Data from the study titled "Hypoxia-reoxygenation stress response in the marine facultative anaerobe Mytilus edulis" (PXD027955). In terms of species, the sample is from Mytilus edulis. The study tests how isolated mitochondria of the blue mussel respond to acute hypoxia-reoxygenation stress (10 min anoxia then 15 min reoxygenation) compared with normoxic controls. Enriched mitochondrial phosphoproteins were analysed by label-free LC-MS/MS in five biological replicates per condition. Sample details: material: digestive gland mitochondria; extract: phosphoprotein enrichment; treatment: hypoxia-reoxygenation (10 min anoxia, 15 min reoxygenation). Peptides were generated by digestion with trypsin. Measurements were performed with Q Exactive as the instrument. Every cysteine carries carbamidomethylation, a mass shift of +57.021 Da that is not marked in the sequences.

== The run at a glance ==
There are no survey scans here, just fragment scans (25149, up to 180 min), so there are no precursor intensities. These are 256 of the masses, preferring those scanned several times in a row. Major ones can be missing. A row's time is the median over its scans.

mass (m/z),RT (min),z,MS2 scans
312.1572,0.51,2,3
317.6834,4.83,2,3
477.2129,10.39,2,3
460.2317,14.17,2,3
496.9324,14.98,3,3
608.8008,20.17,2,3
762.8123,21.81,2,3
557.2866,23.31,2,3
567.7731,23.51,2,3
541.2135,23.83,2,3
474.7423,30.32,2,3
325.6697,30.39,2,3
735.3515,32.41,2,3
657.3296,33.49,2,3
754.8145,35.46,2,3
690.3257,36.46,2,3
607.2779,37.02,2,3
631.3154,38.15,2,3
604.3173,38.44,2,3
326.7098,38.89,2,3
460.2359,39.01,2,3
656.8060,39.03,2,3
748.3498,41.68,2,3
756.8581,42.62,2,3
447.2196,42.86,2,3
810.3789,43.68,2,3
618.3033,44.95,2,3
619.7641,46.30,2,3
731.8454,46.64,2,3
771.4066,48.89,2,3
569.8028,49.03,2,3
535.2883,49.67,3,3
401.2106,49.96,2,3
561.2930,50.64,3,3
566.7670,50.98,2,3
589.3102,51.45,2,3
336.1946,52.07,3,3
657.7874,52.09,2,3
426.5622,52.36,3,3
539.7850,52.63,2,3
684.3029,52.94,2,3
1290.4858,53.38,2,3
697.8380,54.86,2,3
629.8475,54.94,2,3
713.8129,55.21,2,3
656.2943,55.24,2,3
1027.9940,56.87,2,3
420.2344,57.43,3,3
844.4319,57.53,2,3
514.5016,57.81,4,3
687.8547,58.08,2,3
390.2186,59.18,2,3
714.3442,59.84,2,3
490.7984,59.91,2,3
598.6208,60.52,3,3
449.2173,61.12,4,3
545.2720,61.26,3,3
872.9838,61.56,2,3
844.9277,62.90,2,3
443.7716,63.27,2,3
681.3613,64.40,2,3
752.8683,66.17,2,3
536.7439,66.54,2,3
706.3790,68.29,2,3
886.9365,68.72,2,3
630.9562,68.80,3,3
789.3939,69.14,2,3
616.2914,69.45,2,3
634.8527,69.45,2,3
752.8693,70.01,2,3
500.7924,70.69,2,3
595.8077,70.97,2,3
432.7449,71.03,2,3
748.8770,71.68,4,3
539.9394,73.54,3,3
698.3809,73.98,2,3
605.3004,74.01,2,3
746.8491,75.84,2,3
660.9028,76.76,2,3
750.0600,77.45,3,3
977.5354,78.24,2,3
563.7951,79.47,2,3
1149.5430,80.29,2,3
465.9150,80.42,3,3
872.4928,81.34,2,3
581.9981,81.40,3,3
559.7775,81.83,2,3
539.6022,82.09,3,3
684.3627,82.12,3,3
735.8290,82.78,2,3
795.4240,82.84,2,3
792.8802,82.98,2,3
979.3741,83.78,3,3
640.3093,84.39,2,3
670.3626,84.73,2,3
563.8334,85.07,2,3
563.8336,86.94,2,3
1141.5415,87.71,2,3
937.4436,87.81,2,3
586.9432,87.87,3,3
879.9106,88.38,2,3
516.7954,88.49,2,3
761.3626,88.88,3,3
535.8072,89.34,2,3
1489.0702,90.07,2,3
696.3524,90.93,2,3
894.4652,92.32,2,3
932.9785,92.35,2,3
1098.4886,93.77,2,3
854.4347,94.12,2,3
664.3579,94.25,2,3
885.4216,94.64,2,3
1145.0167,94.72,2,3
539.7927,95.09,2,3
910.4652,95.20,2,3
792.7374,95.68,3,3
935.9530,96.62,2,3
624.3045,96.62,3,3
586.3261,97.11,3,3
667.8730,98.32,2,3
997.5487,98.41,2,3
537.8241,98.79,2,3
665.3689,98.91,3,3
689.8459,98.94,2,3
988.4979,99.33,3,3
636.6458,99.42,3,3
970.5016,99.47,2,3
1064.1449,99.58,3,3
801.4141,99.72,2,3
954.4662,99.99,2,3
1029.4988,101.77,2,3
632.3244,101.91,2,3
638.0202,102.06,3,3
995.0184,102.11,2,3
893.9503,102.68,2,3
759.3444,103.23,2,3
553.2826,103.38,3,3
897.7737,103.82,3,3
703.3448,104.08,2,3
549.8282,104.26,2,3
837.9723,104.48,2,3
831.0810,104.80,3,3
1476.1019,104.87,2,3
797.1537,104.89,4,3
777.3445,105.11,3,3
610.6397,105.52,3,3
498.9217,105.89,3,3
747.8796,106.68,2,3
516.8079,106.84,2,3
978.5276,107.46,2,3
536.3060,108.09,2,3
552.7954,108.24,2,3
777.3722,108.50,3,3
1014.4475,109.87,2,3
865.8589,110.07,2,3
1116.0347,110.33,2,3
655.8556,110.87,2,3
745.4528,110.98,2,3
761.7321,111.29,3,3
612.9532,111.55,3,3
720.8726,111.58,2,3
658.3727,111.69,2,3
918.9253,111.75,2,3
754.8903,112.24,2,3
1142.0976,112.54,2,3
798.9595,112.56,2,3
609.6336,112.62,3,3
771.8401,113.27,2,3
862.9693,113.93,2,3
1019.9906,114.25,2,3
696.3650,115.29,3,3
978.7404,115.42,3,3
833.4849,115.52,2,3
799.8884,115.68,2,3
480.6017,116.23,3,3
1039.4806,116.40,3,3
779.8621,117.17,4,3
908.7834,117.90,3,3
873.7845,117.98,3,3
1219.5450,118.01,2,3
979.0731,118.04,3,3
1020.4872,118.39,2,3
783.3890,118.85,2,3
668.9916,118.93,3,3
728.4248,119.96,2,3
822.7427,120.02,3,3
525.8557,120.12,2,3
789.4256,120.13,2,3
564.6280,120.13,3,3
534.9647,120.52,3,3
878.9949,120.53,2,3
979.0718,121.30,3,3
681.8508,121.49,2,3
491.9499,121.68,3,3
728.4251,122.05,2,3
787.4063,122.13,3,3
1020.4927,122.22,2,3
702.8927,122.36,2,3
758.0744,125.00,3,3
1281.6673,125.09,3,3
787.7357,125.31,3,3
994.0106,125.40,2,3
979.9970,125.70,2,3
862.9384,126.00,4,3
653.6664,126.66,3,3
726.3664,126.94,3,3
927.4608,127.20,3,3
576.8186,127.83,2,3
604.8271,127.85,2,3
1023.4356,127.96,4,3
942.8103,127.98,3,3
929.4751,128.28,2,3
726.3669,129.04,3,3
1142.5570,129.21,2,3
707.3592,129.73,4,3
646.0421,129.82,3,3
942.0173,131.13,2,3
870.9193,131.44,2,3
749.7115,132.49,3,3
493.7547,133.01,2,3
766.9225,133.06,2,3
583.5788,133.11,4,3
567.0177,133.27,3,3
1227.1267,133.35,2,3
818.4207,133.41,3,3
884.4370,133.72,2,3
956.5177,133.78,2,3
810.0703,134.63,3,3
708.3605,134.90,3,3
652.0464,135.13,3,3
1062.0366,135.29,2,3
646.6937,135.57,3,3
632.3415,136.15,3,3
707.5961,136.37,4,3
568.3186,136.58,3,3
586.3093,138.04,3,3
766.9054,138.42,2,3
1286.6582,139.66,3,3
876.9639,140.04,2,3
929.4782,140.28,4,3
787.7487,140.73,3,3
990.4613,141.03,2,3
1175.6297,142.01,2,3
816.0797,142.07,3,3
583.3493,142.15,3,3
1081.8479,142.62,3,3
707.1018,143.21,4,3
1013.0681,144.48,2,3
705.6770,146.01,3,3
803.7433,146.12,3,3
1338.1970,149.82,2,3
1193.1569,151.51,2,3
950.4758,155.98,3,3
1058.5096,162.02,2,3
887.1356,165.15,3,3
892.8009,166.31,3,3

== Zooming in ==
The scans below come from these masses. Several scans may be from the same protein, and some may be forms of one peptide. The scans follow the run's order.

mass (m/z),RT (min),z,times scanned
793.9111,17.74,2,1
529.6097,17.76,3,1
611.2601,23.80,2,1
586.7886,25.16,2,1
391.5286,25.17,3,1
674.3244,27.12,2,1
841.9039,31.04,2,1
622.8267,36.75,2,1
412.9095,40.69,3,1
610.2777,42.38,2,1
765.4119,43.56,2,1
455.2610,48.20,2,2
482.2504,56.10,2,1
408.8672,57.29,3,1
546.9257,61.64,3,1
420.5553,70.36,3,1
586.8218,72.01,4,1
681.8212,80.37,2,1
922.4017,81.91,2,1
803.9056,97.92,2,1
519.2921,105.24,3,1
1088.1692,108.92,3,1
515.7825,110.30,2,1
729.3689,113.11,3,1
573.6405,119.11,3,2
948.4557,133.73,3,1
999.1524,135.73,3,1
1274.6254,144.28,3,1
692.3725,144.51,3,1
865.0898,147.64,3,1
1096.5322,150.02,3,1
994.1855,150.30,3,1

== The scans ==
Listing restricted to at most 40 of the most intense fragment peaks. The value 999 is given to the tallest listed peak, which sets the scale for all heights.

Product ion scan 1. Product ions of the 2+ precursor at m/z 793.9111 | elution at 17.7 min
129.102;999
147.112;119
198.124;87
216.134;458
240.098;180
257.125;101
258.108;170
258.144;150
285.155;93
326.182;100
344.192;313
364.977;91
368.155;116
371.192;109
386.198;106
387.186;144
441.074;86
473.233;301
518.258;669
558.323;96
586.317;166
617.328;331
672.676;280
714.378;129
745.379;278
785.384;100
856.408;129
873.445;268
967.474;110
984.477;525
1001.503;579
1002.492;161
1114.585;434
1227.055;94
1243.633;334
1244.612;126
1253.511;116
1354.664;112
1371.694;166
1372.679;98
Possible sequences:
1. SKQEIQQQVNQEK (high, 99%)
From: EPS15 (MEDL_4772, A0A8S3PZB6)
Identified fragments: y1-18 129.102, y4 518.258, y8 1001.503, y8-17 984.477, b2 216.134, y9 1114.585, y10 1243.633, y5 617.328, b3 344.192, b4 473.233, y6 745.379, y7 873.445, int QE-18 240.098, int QE 258.108, y11 1371.694, b5 586.317, y2-18 258.144, y3-17 387.186, y7-17 856.408, b6 714.378, y1 147.112, y11-17 1354.664, int QEI 371.192, y3-18 386.198, int QQ 257.125, precursor-17^2 785.384, b3-18 326.182, a5 558.323, b2-18 198.124

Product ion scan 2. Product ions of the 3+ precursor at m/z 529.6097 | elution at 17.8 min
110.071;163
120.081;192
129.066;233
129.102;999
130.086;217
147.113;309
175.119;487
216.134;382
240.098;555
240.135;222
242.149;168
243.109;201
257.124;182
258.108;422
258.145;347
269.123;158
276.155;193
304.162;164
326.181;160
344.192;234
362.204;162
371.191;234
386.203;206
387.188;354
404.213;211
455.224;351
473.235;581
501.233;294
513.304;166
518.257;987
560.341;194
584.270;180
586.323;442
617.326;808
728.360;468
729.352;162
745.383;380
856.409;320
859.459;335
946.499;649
Same neutral mass as scan 1, in a different charge state and at about the same time. Shared peaks include scan 1's b2, b3, b4, b5, y1, y4, y5 and y6.
Possible sequences:
1. SKQEIQQQVNQEK (high, 99%)
From: EPS15 (MEDL_4772, A0A8S3PZB6)
Identified fragments: y1-18 129.102, y4 518.257, y5 617.326, b4 473.235, int QE-18 240.098, y6-17 728.360, b5 586.323, int QE 258.108, b2 216.134, y6 745.383, y3-17 387.188, b4-18 455.224, y2-18 258.145, y7-17 856.409, y1 147.113, y4-17 501.233, b3 344.192, int QEI 371.191, y1-17 130.086, y3 404.213, y3-18 386.203, int NQ 243.109, y2 276.155, int QQ 257.124, int IQ 242.149, b3-18 326.181

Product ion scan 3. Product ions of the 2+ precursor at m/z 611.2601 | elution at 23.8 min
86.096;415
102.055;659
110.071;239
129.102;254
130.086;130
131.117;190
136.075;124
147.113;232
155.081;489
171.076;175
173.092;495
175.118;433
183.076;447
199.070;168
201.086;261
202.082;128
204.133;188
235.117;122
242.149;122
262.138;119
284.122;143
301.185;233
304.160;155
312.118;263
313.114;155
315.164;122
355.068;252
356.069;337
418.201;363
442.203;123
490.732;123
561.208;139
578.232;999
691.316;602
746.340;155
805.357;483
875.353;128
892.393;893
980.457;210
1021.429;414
Possible sequences:
1. EAESNLCNER (high, 99%)
From: Uncharacterized protein (MEDL_22038, A0A8S3RGU2)
Identified fragments: y4 578.232, y7 892.393, a1 102.055, y5 691.316, a2 173.092, y6 805.357, b2-18 183.076, y1 175.118, immonium L/I 86.096, y8 1021.429, y3 418.201, b3-18 312.118, b2 201.086, y2 304.160, y4-17 561.208, int SN 202.082, int SNL 315.164

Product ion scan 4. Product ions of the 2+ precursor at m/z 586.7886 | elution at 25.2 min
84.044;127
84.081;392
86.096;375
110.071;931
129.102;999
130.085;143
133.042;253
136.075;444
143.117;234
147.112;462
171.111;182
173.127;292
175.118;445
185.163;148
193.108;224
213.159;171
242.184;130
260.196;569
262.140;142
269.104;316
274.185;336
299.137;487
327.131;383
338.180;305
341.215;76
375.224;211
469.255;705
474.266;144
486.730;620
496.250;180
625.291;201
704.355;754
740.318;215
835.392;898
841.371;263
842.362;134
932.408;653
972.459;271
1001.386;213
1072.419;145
Possible sequences:
1. TVHMTEAEVR (high, 99%)
From: Serine/threonine-protein phosphatase (MEDL_29785, A0A8S3S640)
Identified fragments: immonium H 110.071, y7 835.392, y6 704.355, y8^2 486.730, y1 175.118, y2 274.185, b3 338.180, a2 173.127, y8 972.459, y4 474.266, immonium E-18 84.044

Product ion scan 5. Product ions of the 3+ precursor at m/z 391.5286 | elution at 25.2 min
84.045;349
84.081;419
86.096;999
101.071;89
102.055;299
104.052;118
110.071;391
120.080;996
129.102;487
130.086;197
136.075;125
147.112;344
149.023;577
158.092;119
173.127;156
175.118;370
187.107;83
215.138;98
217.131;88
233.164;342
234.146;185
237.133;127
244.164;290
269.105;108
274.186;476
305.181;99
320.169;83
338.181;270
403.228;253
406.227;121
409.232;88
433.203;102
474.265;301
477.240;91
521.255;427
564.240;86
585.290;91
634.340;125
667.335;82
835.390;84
Same neutral mass as scan 4, at another charge and at about the same time. The peaks in common include that scan's b3, y1, y2, y4 and y7.
Possible sequences:
1. TVHMTEAEVR (high, 99%)
From: Serine/threonine-protein phosphatase (MEDL_29785, A0A8S3S640)
Identified fragments: y2 274.186, immonium H 110.071, y1 175.118, immonium E-18 84.045, y4 474.265, immonium E 102.055, b3 338.181, y3 403.228, a2 173.127, y1-17 158.092, immonium M 104.052, y5-18 585.290, y7 835.390, b3-18 320.169

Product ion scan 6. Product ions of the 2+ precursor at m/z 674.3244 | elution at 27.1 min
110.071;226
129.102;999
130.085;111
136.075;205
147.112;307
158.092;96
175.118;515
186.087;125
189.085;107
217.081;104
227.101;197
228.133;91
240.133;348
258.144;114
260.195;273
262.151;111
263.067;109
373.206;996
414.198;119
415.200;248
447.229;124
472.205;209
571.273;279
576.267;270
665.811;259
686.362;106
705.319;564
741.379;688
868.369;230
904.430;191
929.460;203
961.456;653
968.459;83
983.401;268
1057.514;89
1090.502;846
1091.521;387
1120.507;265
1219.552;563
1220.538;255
Possible sequences:
1. KEEGYGLVCHR (high, 99%)
From: Small ribosomal subunit protein uS5m (MEDL_46201, A0A8S3TQ55)
Identified fragments: y9 1090.502, y6 741.379, y8 961.456, y10 1219.552, y1 175.118, b2-18 240.133, y4 571.273, precursor-17^2 665.811, immonium H 110.071, y3 472.205, immonium Y 136.075, y7 904.430, b2 258.144, y1-17 158.092

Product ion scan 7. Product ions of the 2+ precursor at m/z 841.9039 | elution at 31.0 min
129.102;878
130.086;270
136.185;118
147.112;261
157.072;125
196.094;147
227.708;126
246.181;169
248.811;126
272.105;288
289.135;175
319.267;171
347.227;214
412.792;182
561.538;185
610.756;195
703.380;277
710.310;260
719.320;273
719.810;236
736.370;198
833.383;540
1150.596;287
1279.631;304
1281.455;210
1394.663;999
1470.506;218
Possible sequences:
1. CKDEQYRPCVTVK (high, 99%)
From: Integrin alpha second immunoglobulin-like domain-containing protein (MEDL_62711, A0A8S3UYC4)
Identified fragments: y11 1394.663, y1-18 129.102, precursor-17^2 833.383, y10 1279.631, b2-17 272.105, y9 1150.596, y6 703.380, b11^2 719.320, y1-17 130.086, y1 147.112, b11-18^2 710.310, y3 347.227, b2 289.135, y2 246.181

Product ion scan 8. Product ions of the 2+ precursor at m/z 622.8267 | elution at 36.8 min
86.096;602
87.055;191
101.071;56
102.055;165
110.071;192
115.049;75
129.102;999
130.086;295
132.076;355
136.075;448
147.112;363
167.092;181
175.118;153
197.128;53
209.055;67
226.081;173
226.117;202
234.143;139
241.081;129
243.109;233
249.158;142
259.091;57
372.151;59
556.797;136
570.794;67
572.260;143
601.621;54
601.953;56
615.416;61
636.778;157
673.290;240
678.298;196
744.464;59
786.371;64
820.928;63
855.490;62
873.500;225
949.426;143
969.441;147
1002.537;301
Possible sequences:
1. NQEEELNKLK (high, 99%)
From: EPS15 (MEDL_4772, A0A8S3PZB6)
Identified fragments: y1-18 129.102, immonium L/I 86.096, y1 147.112, y8 1002.537, y1-17 130.086, b2 243.109, y7 873.500, a1 87.055, b2-17 226.081, immonium E 102.055, y9-18^2 556.797, y7-18 855.490, y5 615.416, b3 372.151, y6 744.464, immonium Q 101.071

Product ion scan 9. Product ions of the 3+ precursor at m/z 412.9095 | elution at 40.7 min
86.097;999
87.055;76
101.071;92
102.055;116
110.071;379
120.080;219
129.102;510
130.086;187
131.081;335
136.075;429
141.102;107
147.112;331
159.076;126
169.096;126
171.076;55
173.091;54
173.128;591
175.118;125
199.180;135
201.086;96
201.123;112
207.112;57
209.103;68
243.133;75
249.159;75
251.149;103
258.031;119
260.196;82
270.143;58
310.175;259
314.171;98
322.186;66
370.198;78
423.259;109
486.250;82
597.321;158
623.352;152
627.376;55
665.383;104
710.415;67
Possible sequences:
1. KPALEVIHAMK (low, 60%)
2. none of these (low, 40%)
From: Small ribosomal subunit protein mS29 (MEDL_37206, A0A8S3SQE5), if the peptide is right
Identified fragments: immonium L/I 86.097, y1-18 129.102, immonium H 110.071, y1 147.112, y1-17 130.086, immonium E 102.055, int ALE 314.171, y4 486.250, int IHA 322.186

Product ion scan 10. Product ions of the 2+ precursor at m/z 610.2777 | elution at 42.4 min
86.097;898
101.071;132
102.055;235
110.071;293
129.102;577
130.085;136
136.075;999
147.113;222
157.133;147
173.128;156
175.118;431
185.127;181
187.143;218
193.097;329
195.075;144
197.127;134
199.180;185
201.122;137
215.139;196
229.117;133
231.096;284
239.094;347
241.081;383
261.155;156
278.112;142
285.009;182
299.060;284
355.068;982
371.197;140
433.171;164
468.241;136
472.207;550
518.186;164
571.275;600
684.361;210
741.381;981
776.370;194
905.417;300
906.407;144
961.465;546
Relative to scan 6, this peptide measures about 128.09 Da lighter. The peaks in common include that scan's y1, y3, y4, y6 and y8.
Possible sequences:
1. EEGYGLVCHR (high, 99%)
From: Small ribosomal subunit protein uS5m (MEDL_46201, A0A8S3TQ55)
Identified fragments: immonium Y 136.075, y6 741.381, immonium L/I 86.097, y4 571.275, y3 472.207, y8 961.465, y1 175.118, b2-18 241.081, immonium H 110.071, a2 231.096, a1 102.055, y5 684.361, b5-18 518.186, int GYG 278.112, y6^2 371.197

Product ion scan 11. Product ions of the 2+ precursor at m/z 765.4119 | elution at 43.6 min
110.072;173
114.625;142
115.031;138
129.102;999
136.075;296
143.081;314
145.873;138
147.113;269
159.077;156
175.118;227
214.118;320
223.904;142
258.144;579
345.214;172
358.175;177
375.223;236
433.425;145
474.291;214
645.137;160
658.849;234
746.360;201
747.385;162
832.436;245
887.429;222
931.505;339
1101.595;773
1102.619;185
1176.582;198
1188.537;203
Possible sequences:
1. AAASQGLVDKDVVEK (high, 99%)
From: DST (MEDL_9185, A0A8S3QHD7)
Identified fragments: y1-18 129.102, y2-18 258.144, y8 931.505, b3 214.118, b2 143.081, y1 147.113, y7 832.436, y3 375.223, y12^2 658.849, y4 474.291, int AS 159.077

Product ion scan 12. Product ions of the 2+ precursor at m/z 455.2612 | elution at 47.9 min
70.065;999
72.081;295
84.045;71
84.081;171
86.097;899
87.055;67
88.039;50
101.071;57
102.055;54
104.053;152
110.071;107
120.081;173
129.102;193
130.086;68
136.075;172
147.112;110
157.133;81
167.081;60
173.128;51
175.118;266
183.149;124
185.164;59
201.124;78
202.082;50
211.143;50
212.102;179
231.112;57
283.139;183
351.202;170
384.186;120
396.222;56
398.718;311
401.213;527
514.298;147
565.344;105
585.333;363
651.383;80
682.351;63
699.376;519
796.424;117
Possible sequences:
1. LPNALPER (high, 99%)
From: MMEL1 (MEDL_17309, A0A8S3R7I6)
Identified fragments: immonium P 70.065, immonium L/I 86.097, y3 401.213, y6 699.376, y5 585.333, y7^2 398.718, y1 175.118, int PNA 283.139, int PN 212.102, y4 514.298, a2 183.149, y3-17 384.186, y7 796.424, immonium E-18 84.045, immonium N 87.055, y6-17 682.351, b4 396.222, immonium E 102.055, b2 211.143

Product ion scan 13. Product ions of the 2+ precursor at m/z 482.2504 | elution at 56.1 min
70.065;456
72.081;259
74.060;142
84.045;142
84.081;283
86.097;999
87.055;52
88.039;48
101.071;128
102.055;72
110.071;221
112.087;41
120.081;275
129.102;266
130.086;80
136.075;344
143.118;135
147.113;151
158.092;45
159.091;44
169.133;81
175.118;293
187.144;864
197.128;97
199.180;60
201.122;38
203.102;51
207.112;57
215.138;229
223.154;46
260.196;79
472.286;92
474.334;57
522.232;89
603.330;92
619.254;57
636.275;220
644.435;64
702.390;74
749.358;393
Possible sequences:
1. TIINTNCK (high, 99%)
From: Uncharacterized protein (MEDL_66081, A0A8S3VAW0)
Identified fragments: immonium L/I 86.097, a2 187.144, y6 749.358, immonium K-17 84.081, y1-18 129.102, b2 215.138, y5 636.275, y1 147.113, a1 74.060, b2-18 197.128, y4 522.232, y1-17 130.086, y5-17 619.254, immonium N 87.055

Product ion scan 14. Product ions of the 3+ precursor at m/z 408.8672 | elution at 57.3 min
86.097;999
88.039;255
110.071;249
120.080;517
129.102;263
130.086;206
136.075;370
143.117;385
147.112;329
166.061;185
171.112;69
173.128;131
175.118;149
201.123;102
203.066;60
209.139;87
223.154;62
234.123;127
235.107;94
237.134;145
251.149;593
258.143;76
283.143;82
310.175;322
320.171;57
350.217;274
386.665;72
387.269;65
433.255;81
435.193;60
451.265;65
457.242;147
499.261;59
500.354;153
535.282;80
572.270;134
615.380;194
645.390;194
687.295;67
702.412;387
Possible sequences:
1. IHVTSDDFYK (high, 99%)
From: MMEL1 (MEDL_17309, A0A8S3R7I6)
Identified fragments: immonium L/I 86.097, b2 251.149, immonium F 120.080, immonium Y 136.075, y1 147.112, y2 310.175, b3 350.217, y1-18 129.102, immonium D 88.039, immonium H 110.071, y1-17 130.086, y3 457.242, int HV 237.134, y4 572.270, int VT-28 173.128, int VT 201.123, int HV-28 209.139, b4-18 433.255, y5 687.295, b4 451.265, a2 223.154, int SD 203.066

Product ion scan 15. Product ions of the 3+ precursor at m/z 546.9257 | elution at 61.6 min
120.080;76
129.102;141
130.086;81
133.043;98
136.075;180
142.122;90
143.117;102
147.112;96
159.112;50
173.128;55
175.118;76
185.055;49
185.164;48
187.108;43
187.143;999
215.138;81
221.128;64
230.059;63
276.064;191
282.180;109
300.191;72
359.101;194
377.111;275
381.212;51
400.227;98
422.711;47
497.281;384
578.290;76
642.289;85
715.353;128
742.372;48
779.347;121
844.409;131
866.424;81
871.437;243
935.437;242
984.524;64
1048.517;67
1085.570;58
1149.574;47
Possible sequences:
1. TICDTIGVHNM(ox)YAK (high, 99%)
From: Small ribosomal subunit protein uS5m (MEDL_46201, A0A8S3TQ55)
Identified fragments: a2 187.143, int CDT 377.111, y8-64 871.437, y8 935.437, int CDT-18 359.101, immonium Y 136.075, y1-18 129.102, y6-64 715.353, y6 779.347, immonium C(cam) 133.043, y1 147.112, y5 642.289, y1-17 130.086, b2 215.138, y5-64 578.290, y9 1048.517, y9-64 984.524, y10-64 1085.570, y3 381.212, y10 1149.574

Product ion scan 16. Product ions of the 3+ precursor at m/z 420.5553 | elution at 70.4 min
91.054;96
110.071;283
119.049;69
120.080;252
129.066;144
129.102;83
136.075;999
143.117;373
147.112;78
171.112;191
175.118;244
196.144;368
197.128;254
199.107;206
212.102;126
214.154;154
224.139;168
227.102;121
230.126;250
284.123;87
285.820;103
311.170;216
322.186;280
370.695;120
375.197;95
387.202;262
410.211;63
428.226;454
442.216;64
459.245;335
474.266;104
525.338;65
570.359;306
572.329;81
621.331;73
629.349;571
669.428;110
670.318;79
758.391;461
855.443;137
Possible sequences:
1. QIYPEGLHFR (high, 99%)
From: PHB2 (MEDL_23661, A0A8S3RSP0)
Identified fragments: immonium Y 136.075, y5 629.349, y6 758.391, y7^2 428.226, int GL-28 143.117, y3 459.245, immonium H 110.071, y2 322.186, b3-18 387.202, immonium F 120.080, y3^2 230.126, y1 175.118, int PE-28 199.107, int GL 171.112, b2-18 224.139, a2 214.154, y7 855.443, int PE 227.102, y6-18^2 370.695, y7^3 285.820, int PEG 284.123, y4 572.329, b6-18 670.318, y3-17 442.216

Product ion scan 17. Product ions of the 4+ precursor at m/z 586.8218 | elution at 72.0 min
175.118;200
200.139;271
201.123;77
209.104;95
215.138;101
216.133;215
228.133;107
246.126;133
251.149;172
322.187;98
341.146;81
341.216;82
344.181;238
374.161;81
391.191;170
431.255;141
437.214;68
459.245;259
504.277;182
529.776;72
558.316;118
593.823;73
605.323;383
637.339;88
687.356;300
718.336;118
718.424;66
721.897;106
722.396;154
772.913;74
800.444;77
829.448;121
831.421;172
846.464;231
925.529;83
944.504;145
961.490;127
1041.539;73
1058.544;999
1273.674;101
Possible sequences:
1. LHAHVELTGISKPDQLTISER (high, 99%)
From: Integrin alpha second immunoglobulin-like domain-containing protein (MEDL_62711, A0A8S3UYC4)
Identified fragments: y9 1058.544, y5 605.323, b6 687.356, b4 459.245, b6^2 344.181, y7 846.464, int SK 216.133, y1 175.118, y4 504.277, b2 251.149, y3 391.191, y13^2 722.396, y8 961.490, y15^2 829.448, b5 558.316, y11 1273.674, int LT 215.138, b3 322.187, int HA 209.104, y11^2 637.339, int PDQ 341.146, y3-17 374.161, b7 800.444, int IS 201.123, y14^2 772.913, y10^2 593.823, y9^2 529.776, int AHVE 437.214

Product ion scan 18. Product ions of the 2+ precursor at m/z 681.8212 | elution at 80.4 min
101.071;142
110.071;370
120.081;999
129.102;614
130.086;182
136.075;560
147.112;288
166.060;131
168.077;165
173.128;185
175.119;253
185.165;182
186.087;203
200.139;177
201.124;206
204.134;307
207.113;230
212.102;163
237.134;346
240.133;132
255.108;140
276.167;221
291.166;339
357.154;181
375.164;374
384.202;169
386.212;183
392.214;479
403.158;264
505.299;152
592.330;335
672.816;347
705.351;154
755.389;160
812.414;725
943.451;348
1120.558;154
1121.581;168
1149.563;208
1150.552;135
Possible sequences:
1. QGSFMGYSITSGK (high, 99%)
From: Integrin alpha second immunoglobulin-like domain-containing protein (MEDL_62711, A0A8S3UYC4)
Identified fragments: immonium F 120.081, y8 812.414, y1-18 129.102, immonium Y 136.075, y4 392.214, y9 943.451, precursor-18^2 672.816, y3 291.166, y6 592.330, y2 204.134, y1 147.112, b4-17 403.158, int SI 201.124, b2 186.087, int SI-28 173.128, y1-17 130.086, b2-18 168.077, y7 755.389, y5 505.299, a1 101.071, b3-18 255.108

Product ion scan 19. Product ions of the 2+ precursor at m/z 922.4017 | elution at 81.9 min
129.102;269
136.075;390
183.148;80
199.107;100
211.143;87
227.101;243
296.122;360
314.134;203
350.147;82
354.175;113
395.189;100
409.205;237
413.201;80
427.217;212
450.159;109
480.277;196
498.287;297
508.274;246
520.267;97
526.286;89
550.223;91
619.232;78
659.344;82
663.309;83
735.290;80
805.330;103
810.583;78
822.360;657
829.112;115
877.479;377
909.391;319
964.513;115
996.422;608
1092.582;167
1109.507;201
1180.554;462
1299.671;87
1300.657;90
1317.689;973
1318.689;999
Possible sequences:
1. DGYNDVAISSPYEDNGK (fairly high, 90%)
From: Integrin alpha second immunoglobulin-like domain-containing protein (MEDL_62711, A0A8S3UYC4)
Identified fragments: y7 822.360, y9 996.422, immonium Y 136.075, y8 909.391, y1-18 129.102, y10 1109.507, b4 450.159, y7-17 805.330, b7 735.290, int PYEDN 619.232

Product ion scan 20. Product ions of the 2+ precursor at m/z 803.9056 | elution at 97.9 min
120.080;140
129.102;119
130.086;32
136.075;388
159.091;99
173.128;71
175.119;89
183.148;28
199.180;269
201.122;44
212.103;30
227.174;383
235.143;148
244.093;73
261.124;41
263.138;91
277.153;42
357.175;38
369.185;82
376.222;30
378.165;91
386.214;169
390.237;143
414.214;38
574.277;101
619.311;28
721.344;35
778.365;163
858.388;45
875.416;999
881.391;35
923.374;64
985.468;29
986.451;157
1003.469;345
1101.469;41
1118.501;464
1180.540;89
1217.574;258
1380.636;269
Possible sequences:
1. ILYVDQPGFGMPNR (high, 99%)
From: MMEL1 (MEDL_17309, A0A8S3R7I6)
Identified fragments: y8 875.416, y10 1118.501, immonium Y 136.075, b2 227.174, y9 1003.469, a2 199.180, y12 1380.636, y11 1217.574, y3 386.214, y7 778.365, y9-17 986.451, int YV-28 235.143, b3 390.237, immonium F 120.080, y5 574.277, int YVD 378.165, int YV 263.138, y1 175.119, y3-17 369.185, int DQ 244.093, y8-17 858.388, int LY 277.153, y10-17 1101.469, y6 721.344, int LYV 376.222, int PN 212.103

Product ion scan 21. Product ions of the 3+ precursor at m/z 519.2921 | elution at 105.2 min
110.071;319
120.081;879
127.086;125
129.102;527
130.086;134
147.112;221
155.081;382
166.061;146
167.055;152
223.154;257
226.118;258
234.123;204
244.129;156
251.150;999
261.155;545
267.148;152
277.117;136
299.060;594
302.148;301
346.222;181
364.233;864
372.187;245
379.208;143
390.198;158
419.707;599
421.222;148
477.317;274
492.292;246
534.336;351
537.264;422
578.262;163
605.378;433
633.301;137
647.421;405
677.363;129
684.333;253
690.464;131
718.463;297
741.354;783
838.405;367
Possible sequences:
1. LHILLGAPGFFENK (high, 98%)
From: Integrin alpha second immunoglobulin-like domain-containing protein (MEDL_62711, A0A8S3UYC4)
Identified fragments: b2 251.150, immonium F 120.081, b3 364.233, y6 741.354, y7^2 419.707, y2 261.155, y1-18 129.102, y4 537.264, b6 647.421, int PG 155.081, y7 838.405, immonium H 110.071, int PGF 302.148, b7 718.463, b4 477.317, int GAP 226.118, a2 223.154, y5 684.333, y3-18 372.187, y1 147.112, b3-18 346.222, int PGFFE 578.262, y3 390.198, y2-17 244.129, int FE 277.117, y1-17 130.086, a7 690.464, int PG-28 127.086

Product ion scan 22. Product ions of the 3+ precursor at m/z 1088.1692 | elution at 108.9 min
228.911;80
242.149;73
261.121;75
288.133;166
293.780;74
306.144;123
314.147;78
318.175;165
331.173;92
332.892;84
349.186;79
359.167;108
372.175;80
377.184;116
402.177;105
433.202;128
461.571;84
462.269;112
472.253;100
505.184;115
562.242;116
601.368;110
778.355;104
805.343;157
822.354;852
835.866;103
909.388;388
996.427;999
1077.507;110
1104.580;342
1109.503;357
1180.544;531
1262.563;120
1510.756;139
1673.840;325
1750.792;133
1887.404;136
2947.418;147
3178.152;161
Possible sequences:
1. FGTALQCIGDINKDGYNDVAISSPYEDNGK selected as M+1 (low, 50%)
2. FGTALQCIGDINKDGYN(deam)DVAISSPYEDNGK (very low, 20%)
3. FGTALQCIGDIN(deam)KDGYNDVAISSPYEDNGK (very low, 20%)
Either deamidation, or the instrument picked a heavier isotope.
From: Integrin alpha second immunoglobulin-like domain-containing protein (MEDL_62711, A0A8S3UYC4)
Identified fragments (first sequence): y9 996.427, y7 822.354, y11 1180.544, y8 909.388, y10 1109.503, b3-18 288.133, y3 318.175, y7-17 805.343, y4 433.202, b3 306.144, y5 562.242, b4 377.184, b4-18 359.167, int LQC 402.177, b7 778.355, b5-18 472.253, a4 349.186, int PY 261.121, int LQ 242.149

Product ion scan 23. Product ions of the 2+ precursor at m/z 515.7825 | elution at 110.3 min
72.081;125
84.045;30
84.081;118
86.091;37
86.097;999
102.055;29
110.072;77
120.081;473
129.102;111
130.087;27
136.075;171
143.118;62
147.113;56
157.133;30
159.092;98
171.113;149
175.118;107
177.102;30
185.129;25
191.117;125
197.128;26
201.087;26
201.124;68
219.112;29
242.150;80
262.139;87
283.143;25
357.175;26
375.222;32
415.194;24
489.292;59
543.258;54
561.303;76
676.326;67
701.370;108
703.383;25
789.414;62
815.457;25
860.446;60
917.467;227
Possible sequences:
1. IGALDWIDK (high, 99%)
From: Uncharacterized protein (MEDL_22038, A0A8S3RGU2)
Identified fragments: immonium L/I 86.097, y8 917.467, b2 171.113, immonium K-17 84.081, y1-18 129.102, immonium W 159.092, y2 262.139, b3 242.150, y4 561.303, y5 676.326, a2 143.118, y6 789.414, y7 860.446, y1 147.113, y3 375.222, int AL-28 157.133, y1-17 130.087, int GALD 357.175, int AL 185.129, int LDW 415.194

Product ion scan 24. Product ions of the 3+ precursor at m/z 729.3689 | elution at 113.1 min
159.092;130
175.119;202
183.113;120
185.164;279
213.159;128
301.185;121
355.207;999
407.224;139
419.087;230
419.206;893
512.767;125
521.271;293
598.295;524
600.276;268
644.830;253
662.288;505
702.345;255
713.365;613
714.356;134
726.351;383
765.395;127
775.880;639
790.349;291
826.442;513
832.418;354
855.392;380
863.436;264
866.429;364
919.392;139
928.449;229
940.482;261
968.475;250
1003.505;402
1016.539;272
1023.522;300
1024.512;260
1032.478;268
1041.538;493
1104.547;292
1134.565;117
Possible sequences:
1. YGHELLINTLLEQGADPM(ox)R (high, 99%)
From: ANKRD28 (MEDL_63592, A0A8S3V2N4)
Identified fragments: y3-64 355.207, y3 419.206, b6 713.365, y6-64 598.295, b7 826.442, y6 662.288, b9 1041.538, y18-17^2 1003.505, y7-64 726.351, y8-64 855.392, b9-18 1023.522, b9^2 521.271, y7 790.349, b5 600.276, y9 1032.478, b8 940.482, b9-17 1024.512, y9-64 968.475, y1 175.119, y8 919.392

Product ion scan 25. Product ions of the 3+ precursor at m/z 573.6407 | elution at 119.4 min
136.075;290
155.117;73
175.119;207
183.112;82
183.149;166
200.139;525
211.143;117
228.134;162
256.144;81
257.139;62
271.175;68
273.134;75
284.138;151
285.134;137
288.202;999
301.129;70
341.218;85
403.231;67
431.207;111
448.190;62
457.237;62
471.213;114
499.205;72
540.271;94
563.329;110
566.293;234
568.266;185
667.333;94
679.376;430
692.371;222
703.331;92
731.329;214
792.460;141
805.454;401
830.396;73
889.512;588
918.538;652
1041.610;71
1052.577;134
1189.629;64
Possible sequences:
1. VPWFHYPIIYDIR (high, 99%)
From: PHB2 (MEDL_23661, A0A8S3RSP0)
Identified fragments: y2 288.202, y7 889.512, y5 679.376, immonium Y 136.075, y4 566.293, int PWFHY 731.329, y1 175.119, int PWFH 568.266, int PI-28 183.149, int PW 284.138, y6 792.460, int FH 285.134, y8 1052.577, int PI 211.143, int WFH 471.213, int PWF 431.207, b5 667.333, int PW-28 256.144, int HY-28 273.134, b6 830.396, int HY 301.129, y2-17 271.175, y3 403.231, y9 1189.629, int FH-28 257.139

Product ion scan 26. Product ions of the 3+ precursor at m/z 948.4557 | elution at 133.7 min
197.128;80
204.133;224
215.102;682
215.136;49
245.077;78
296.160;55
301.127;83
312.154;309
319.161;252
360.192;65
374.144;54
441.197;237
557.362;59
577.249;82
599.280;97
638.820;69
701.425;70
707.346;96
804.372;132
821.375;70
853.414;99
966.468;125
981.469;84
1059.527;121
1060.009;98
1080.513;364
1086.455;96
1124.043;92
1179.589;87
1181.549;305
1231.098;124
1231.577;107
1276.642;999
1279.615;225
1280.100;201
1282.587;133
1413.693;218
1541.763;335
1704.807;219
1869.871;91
Possible sequences:
1. DVAPVDEWNLYGAHPVYLNLEEDGK (high, 99%)
From: MGAM (MEDL_63474, A0A8S3V2B5)
Identified fragments: y11 1276.642, b2 215.102, y9 1080.513, y14 1541.763, int PVD 312.154, y20^2 1181.549, y3 319.161, int PVDE 441.197, y22^2 1279.615, y2 204.133, y15 1704.807, y12 1413.693, y7 804.372, y17^2 966.468, y21^2 1231.098, y18^2 1059.527, y22^3 853.414, y12^2 707.346, y19^2 1124.043, y10 1179.589, int WN 301.127, y5 577.249, int PV 197.128, int DE 245.077, y11^2 638.820, int PVY 360.192

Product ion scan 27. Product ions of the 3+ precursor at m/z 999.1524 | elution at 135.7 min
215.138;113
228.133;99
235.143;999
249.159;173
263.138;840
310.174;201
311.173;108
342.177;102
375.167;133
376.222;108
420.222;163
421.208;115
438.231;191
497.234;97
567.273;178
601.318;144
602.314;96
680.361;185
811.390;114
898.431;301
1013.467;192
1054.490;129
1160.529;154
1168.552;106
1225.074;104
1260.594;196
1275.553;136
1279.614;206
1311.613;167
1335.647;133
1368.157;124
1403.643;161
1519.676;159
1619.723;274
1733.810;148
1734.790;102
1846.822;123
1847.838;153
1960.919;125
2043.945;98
Possible sequences:
1. VYLTANNLM(ox)LNITDKDFDSMLEQYK (high, 99%)
From: PHB2 (MEDL_23661, A0A8S3RSP0)
Identified fragments: a2 235.143, b2 263.138, y7 898.431, y13 1619.723, b22^2 1279.614, y2 310.174, y8 1013.467, y3 438.231, y5 680.361, y4 567.273, y3-18 420.222, y11 1403.643, y9 1160.529, y15+i 1847.838, y10 1275.553, int NLM(ox) 375.167, y15 1846.822, y3-17 421.208, y6 811.390, int LT 215.138, b3 376.222, int NNL 342.177, int NL 228.133

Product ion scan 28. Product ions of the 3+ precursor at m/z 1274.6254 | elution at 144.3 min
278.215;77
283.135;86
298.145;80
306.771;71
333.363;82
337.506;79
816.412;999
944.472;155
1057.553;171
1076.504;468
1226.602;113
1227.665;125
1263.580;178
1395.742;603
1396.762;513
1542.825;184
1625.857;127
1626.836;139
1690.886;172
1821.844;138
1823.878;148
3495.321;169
Possible sequences:
1. WSTPPATVNAFYDPQTNQIM(ox)FPAGILQPPFYHR selected as M+1 (low, 45%)
2. W(ox)STPPATVNAFYDPQTNQIMFPAGILQPPFYHR selected as M+1 (very low, 5%)
3. none of these (low, 50%)
The fragments leave the site open.
From: MMEL1 (MEDL_17309, A0A8S3R7I6), if the peptide is right
Identified fragments (first sequence): y6 816.412, y12 1395.742, y13 1542.825, y8 1057.553, y7 944.472, b32^2 1823.878, y14-64 1625.857, y10 1227.665

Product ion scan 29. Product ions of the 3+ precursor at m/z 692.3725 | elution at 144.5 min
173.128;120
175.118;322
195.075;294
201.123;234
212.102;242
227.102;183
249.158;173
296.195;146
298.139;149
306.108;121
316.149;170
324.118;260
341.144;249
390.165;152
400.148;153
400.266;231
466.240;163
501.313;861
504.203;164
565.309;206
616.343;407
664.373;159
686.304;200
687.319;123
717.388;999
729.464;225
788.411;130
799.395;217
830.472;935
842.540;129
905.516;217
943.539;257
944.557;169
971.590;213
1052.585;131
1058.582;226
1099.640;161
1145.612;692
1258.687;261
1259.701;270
Possible sequences:
1. NPEYLSLLSDILTDTPKR (high, 99%)
From: MMEL1 (MEDL_17309, A0A8S3R7I6)
Identified fragments: y6 717.388, y7 830.472, y4 501.313, y10 1145.612, y5 616.343, y1 175.118, b2-17 195.075, y11+i 1259.701, y11 1258.687, b3-17 324.118, b3 341.144, b2 212.102, int LS 201.123, y3 400.266, y9 1058.582, b7-18 799.395, int PE 227.102, int LSD 316.149, b4 504.203, int PEY 390.165, int LSD-18 298.139, int LS-28 173.128

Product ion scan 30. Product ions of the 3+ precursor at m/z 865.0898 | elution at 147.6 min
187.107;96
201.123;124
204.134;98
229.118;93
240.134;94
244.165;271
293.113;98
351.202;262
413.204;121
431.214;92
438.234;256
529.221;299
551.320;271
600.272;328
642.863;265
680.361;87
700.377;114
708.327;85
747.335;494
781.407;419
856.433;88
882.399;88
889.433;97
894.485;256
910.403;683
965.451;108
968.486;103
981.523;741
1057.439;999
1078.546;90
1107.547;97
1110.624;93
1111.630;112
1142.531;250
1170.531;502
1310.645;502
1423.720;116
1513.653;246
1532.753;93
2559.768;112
Possible sequences:
1. ERAQDFYM(ox)ILDDVSITELSFGK (high, 99%)
From: PHB2 (MEDL_23661, A0A8S3RSP0)
Identified fragments: b8 1057.439, y9 981.523, b7 910.403, y12 1310.645, b9 1170.531, b6 747.335, y7 781.407, b5 600.272, b8^2 529.221, y5 551.320, y3 351.202, y4 438.234, y8 894.485, a9 1142.531, b12 1513.653, int SI 201.123, y13 1423.720, y2 204.134, y2-17 187.107, int LD 229.118, int SITE 431.214, y6 680.361

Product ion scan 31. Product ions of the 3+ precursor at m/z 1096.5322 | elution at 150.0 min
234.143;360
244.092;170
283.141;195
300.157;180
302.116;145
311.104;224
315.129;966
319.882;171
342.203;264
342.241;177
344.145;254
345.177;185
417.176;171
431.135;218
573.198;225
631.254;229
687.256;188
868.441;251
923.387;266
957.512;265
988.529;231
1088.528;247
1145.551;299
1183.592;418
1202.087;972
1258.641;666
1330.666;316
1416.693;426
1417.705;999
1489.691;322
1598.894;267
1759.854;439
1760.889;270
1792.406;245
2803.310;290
Possible sequences:
1. AQDFYM(ox)ILDDVSITELSFGKEYTAAVESK selected as M+1 (low, 60%)
2. none of these (low, 40%)
From: PHB2 (MEDL_23661, A0A8S3RSP0), if the peptide is right
Identified fragments: y13+i 1417.705, b3 315.129, y16 1759.854, y13 1416.693, y2 234.143, b20^2 1145.551, int ILD 342.203, int LDD 344.145, y8 868.441, int DFYM(ox) 573.198, y3-18 345.177

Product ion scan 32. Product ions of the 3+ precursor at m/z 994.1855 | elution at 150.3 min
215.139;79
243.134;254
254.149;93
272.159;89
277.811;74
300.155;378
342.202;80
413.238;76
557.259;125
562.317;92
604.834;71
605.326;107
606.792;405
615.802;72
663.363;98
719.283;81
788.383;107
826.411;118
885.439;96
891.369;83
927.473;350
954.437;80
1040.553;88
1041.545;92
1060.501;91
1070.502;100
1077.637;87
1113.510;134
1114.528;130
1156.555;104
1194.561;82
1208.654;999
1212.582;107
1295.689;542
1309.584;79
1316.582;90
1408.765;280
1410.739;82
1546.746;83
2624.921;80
Possible sequences:
1. EGIISTDDAQTVLEVLSPAITYTSVQTK selected as M+1 (fairly high, 90%)
From: DST (MEDL_9185, A0A8S3QHD7)
Identified fragments: y11 1208.654, y12 1295.689, b3 300.155, y8 927.473, y13 1408.765, int LE 243.134, b11-18 1113.510, b12-18 1212.582, y6 663.363, y5 562.317, a3 272.159, y9 1040.553, int VLE 342.202, int IT 215.139, b4 413.238, y11^2 604.834

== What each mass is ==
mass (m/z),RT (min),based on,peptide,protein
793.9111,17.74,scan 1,SKQEIQQQVNQEK,EPS15 (A0A8S3PZB6)
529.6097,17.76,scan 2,SKQEIQQQVNQEK,EPS15 (A0A8S3PZB6)
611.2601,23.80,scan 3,EAESNLCNER,Uncharacterized protein (A0A8S3RGU2)
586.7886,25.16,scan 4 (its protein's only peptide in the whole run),TVHMTEAEVR,Serine/threonine-protein phosphatase (A0A8S3S640) (rests on one peptide)
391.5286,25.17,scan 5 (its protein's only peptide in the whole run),TVHMTEAEVR,Serine/threonine-protein phosphatase (A0A8S3S640) (rests on one peptide)
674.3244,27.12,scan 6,KEEGYGLVCHR,Small ribosomal subunit protein uS5m (A0A8S3TQ55)
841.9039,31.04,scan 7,CKDEQYRPCVTVK,Integrin alpha second immunoglobulin-like domain-containing protein (A0A8S3UYC4)
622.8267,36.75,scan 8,NQEEELNKLK,EPS15 (A0A8S3PZB6)
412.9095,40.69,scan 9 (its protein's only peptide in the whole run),KPALEVIHAMK (uncertain),"Small ribosomal subunit protein mS29 (A0A8S3SQE5), if the peptide is right (rests on one peptide)"
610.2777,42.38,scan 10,EEGYGLVCHR,Small ribosomal subunit protein uS5m (A0A8S3TQ55)
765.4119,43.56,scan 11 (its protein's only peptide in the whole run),AAASQGLVDKDVVEK,DST (A0A8S3QHD7) (rests on one peptide)
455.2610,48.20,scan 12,LPNALPER,MMEL1 (A0A8S3R7I6)
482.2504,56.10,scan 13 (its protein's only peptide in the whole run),TIINTNCK,Uncharacterized protein (A0A8S3VAW0) (rests on one peptide)
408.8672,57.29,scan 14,IHVTSDDFYK,MMEL1 (A0A8S3R7I6)
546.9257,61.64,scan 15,TICDTIGVHNM(ox)YAK,Small ribosomal subunit protein uS5m (A0A8S3TQ55)
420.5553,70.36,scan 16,QIYPEGLHFR,PHB2 (A0A8S3RSP0)
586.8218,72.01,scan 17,LHAHVELTGISKPDQLTISER,Integrin alpha second immunoglobulin-like domain-containing protein (A0A8S3UYC4)
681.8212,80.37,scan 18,QGSFMGYSITSGK,Integrin alpha second immunoglobulin-like domain-containing protein (A0A8S3UYC4)
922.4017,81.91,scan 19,DGYNDVAISSPYEDNGK,Integrin alpha second immunoglobulin-like domain-containing protein (A0A8S3UYC4)
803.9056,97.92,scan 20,ILYVDQPGFGMPNR,MMEL1 (A0A8S3R7I6)
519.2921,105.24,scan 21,LHILLGAPGFFENK,Integrin alpha second immunoglobulin-like domain-containing protein (A0A8S3UYC4)
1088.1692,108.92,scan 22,FGTALQCIGDINKDGYNDVAISSPYEDNGK selected as M+1 (uncertain),Integrin alpha second immunoglobulin-like domain-containing protein (A0A8S3UYC4)
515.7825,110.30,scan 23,IGALDWIDK,Uncharacterized protein (A0A8S3RGU2)
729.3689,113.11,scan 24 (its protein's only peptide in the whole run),YGHELLINTLLEQGADPM(ox)R,ANKRD28 (A0A8S3V2N4) (rests on one peptide)
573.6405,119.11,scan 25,VPWFHYPIIYDIR,PHB2 (A0A8S3RSP0)
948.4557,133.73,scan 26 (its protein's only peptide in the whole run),DVAPVDEWNLYGAHPVYLNLEEDGK,MGAM (A0A8S3V2B5) (rests on one peptide)
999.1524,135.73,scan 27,VYLTANNLM(ox)LNITDKDFDSMLEQYK,PHB2 (A0A8S3RSP0)
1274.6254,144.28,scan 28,WSTPPATVNAFYDPQTNQIM(ox)FPAGILQPPFYHR selected as M+1 (only a guess),"MMEL1 (A0A8S3R7I6), if the peptide is right"
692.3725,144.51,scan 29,NPEYLSLLSDILTDTPKR,MMEL1 (A0A8S3R7I6)
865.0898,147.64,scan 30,ERAQDFYM(ox)ILDDVSITELSFGK,PHB2 (A0A8S3RSP0)
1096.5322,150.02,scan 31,AQDFYM(ox)ILDDVSITELSFGKEYTAAVESK selected as M+1 (uncertain),"PHB2 (A0A8S3RSP0), if the peptide is right"
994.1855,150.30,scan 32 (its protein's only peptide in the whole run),EGIISTDDAQTVLEVLSPAITYTSVQTK selected as M+1,DST (A0A8S3QHD7) (rests on one peptide)

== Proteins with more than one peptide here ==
- Scans 1, 2 and 8: 2 peptides of EPS15 (MEDL_4772, A0A8S3PZB6). These scans cover residues 497-506 and 536-548 of its 813 residues.
- Scans 3 and 23: 2 peptides of Uncharacterized protein (MEDL_22038, A0A8S3RGU2). These scans cover residues 219-227 and 397-406 of its 473 residues.
- Scans 6, 10 and 15: 3 peptides of Small ribosomal subunit protein uS5m (MEDL_46201, A0A8S3TQ55). These scans cover residues 260-270 and 274-287 of its 420 residues.
- Scans 7, 17, 18, 19, 21 and 22: 6 peptides of Integrin alpha second immunoglobulin-like domain-containing protein (MEDL_62711, A0A8S3UYC4). These scans cover residues 763-776, 811-823, 944-973, 1063-1075 and 1352-1372 of its 2659 residues.
- Scans 11 and 32: 2 peptides of DST (MEDL_9185, A0A8S3QHD7). These scans cover residues 1832-1846 and 1896-1923 of its 2790 residues.
- Scans 12, 14, 20 and 29: 4 peptides of MMEL1 (MEDL_17309, A0A8S3R7I6). These scans cover residues 251-264, 372-389, 403-410 and 523-532 of its 776 residues. Scan 28 may belong here too.
- Scans 16, 25, 27 and 30: 4 peptides of PHB2 (MEDL_23661, A0A8S3RSP0). These scans cover residues 59-81, 167-188 and 340-364 of its 367 residues. Scan 31 may belong here too.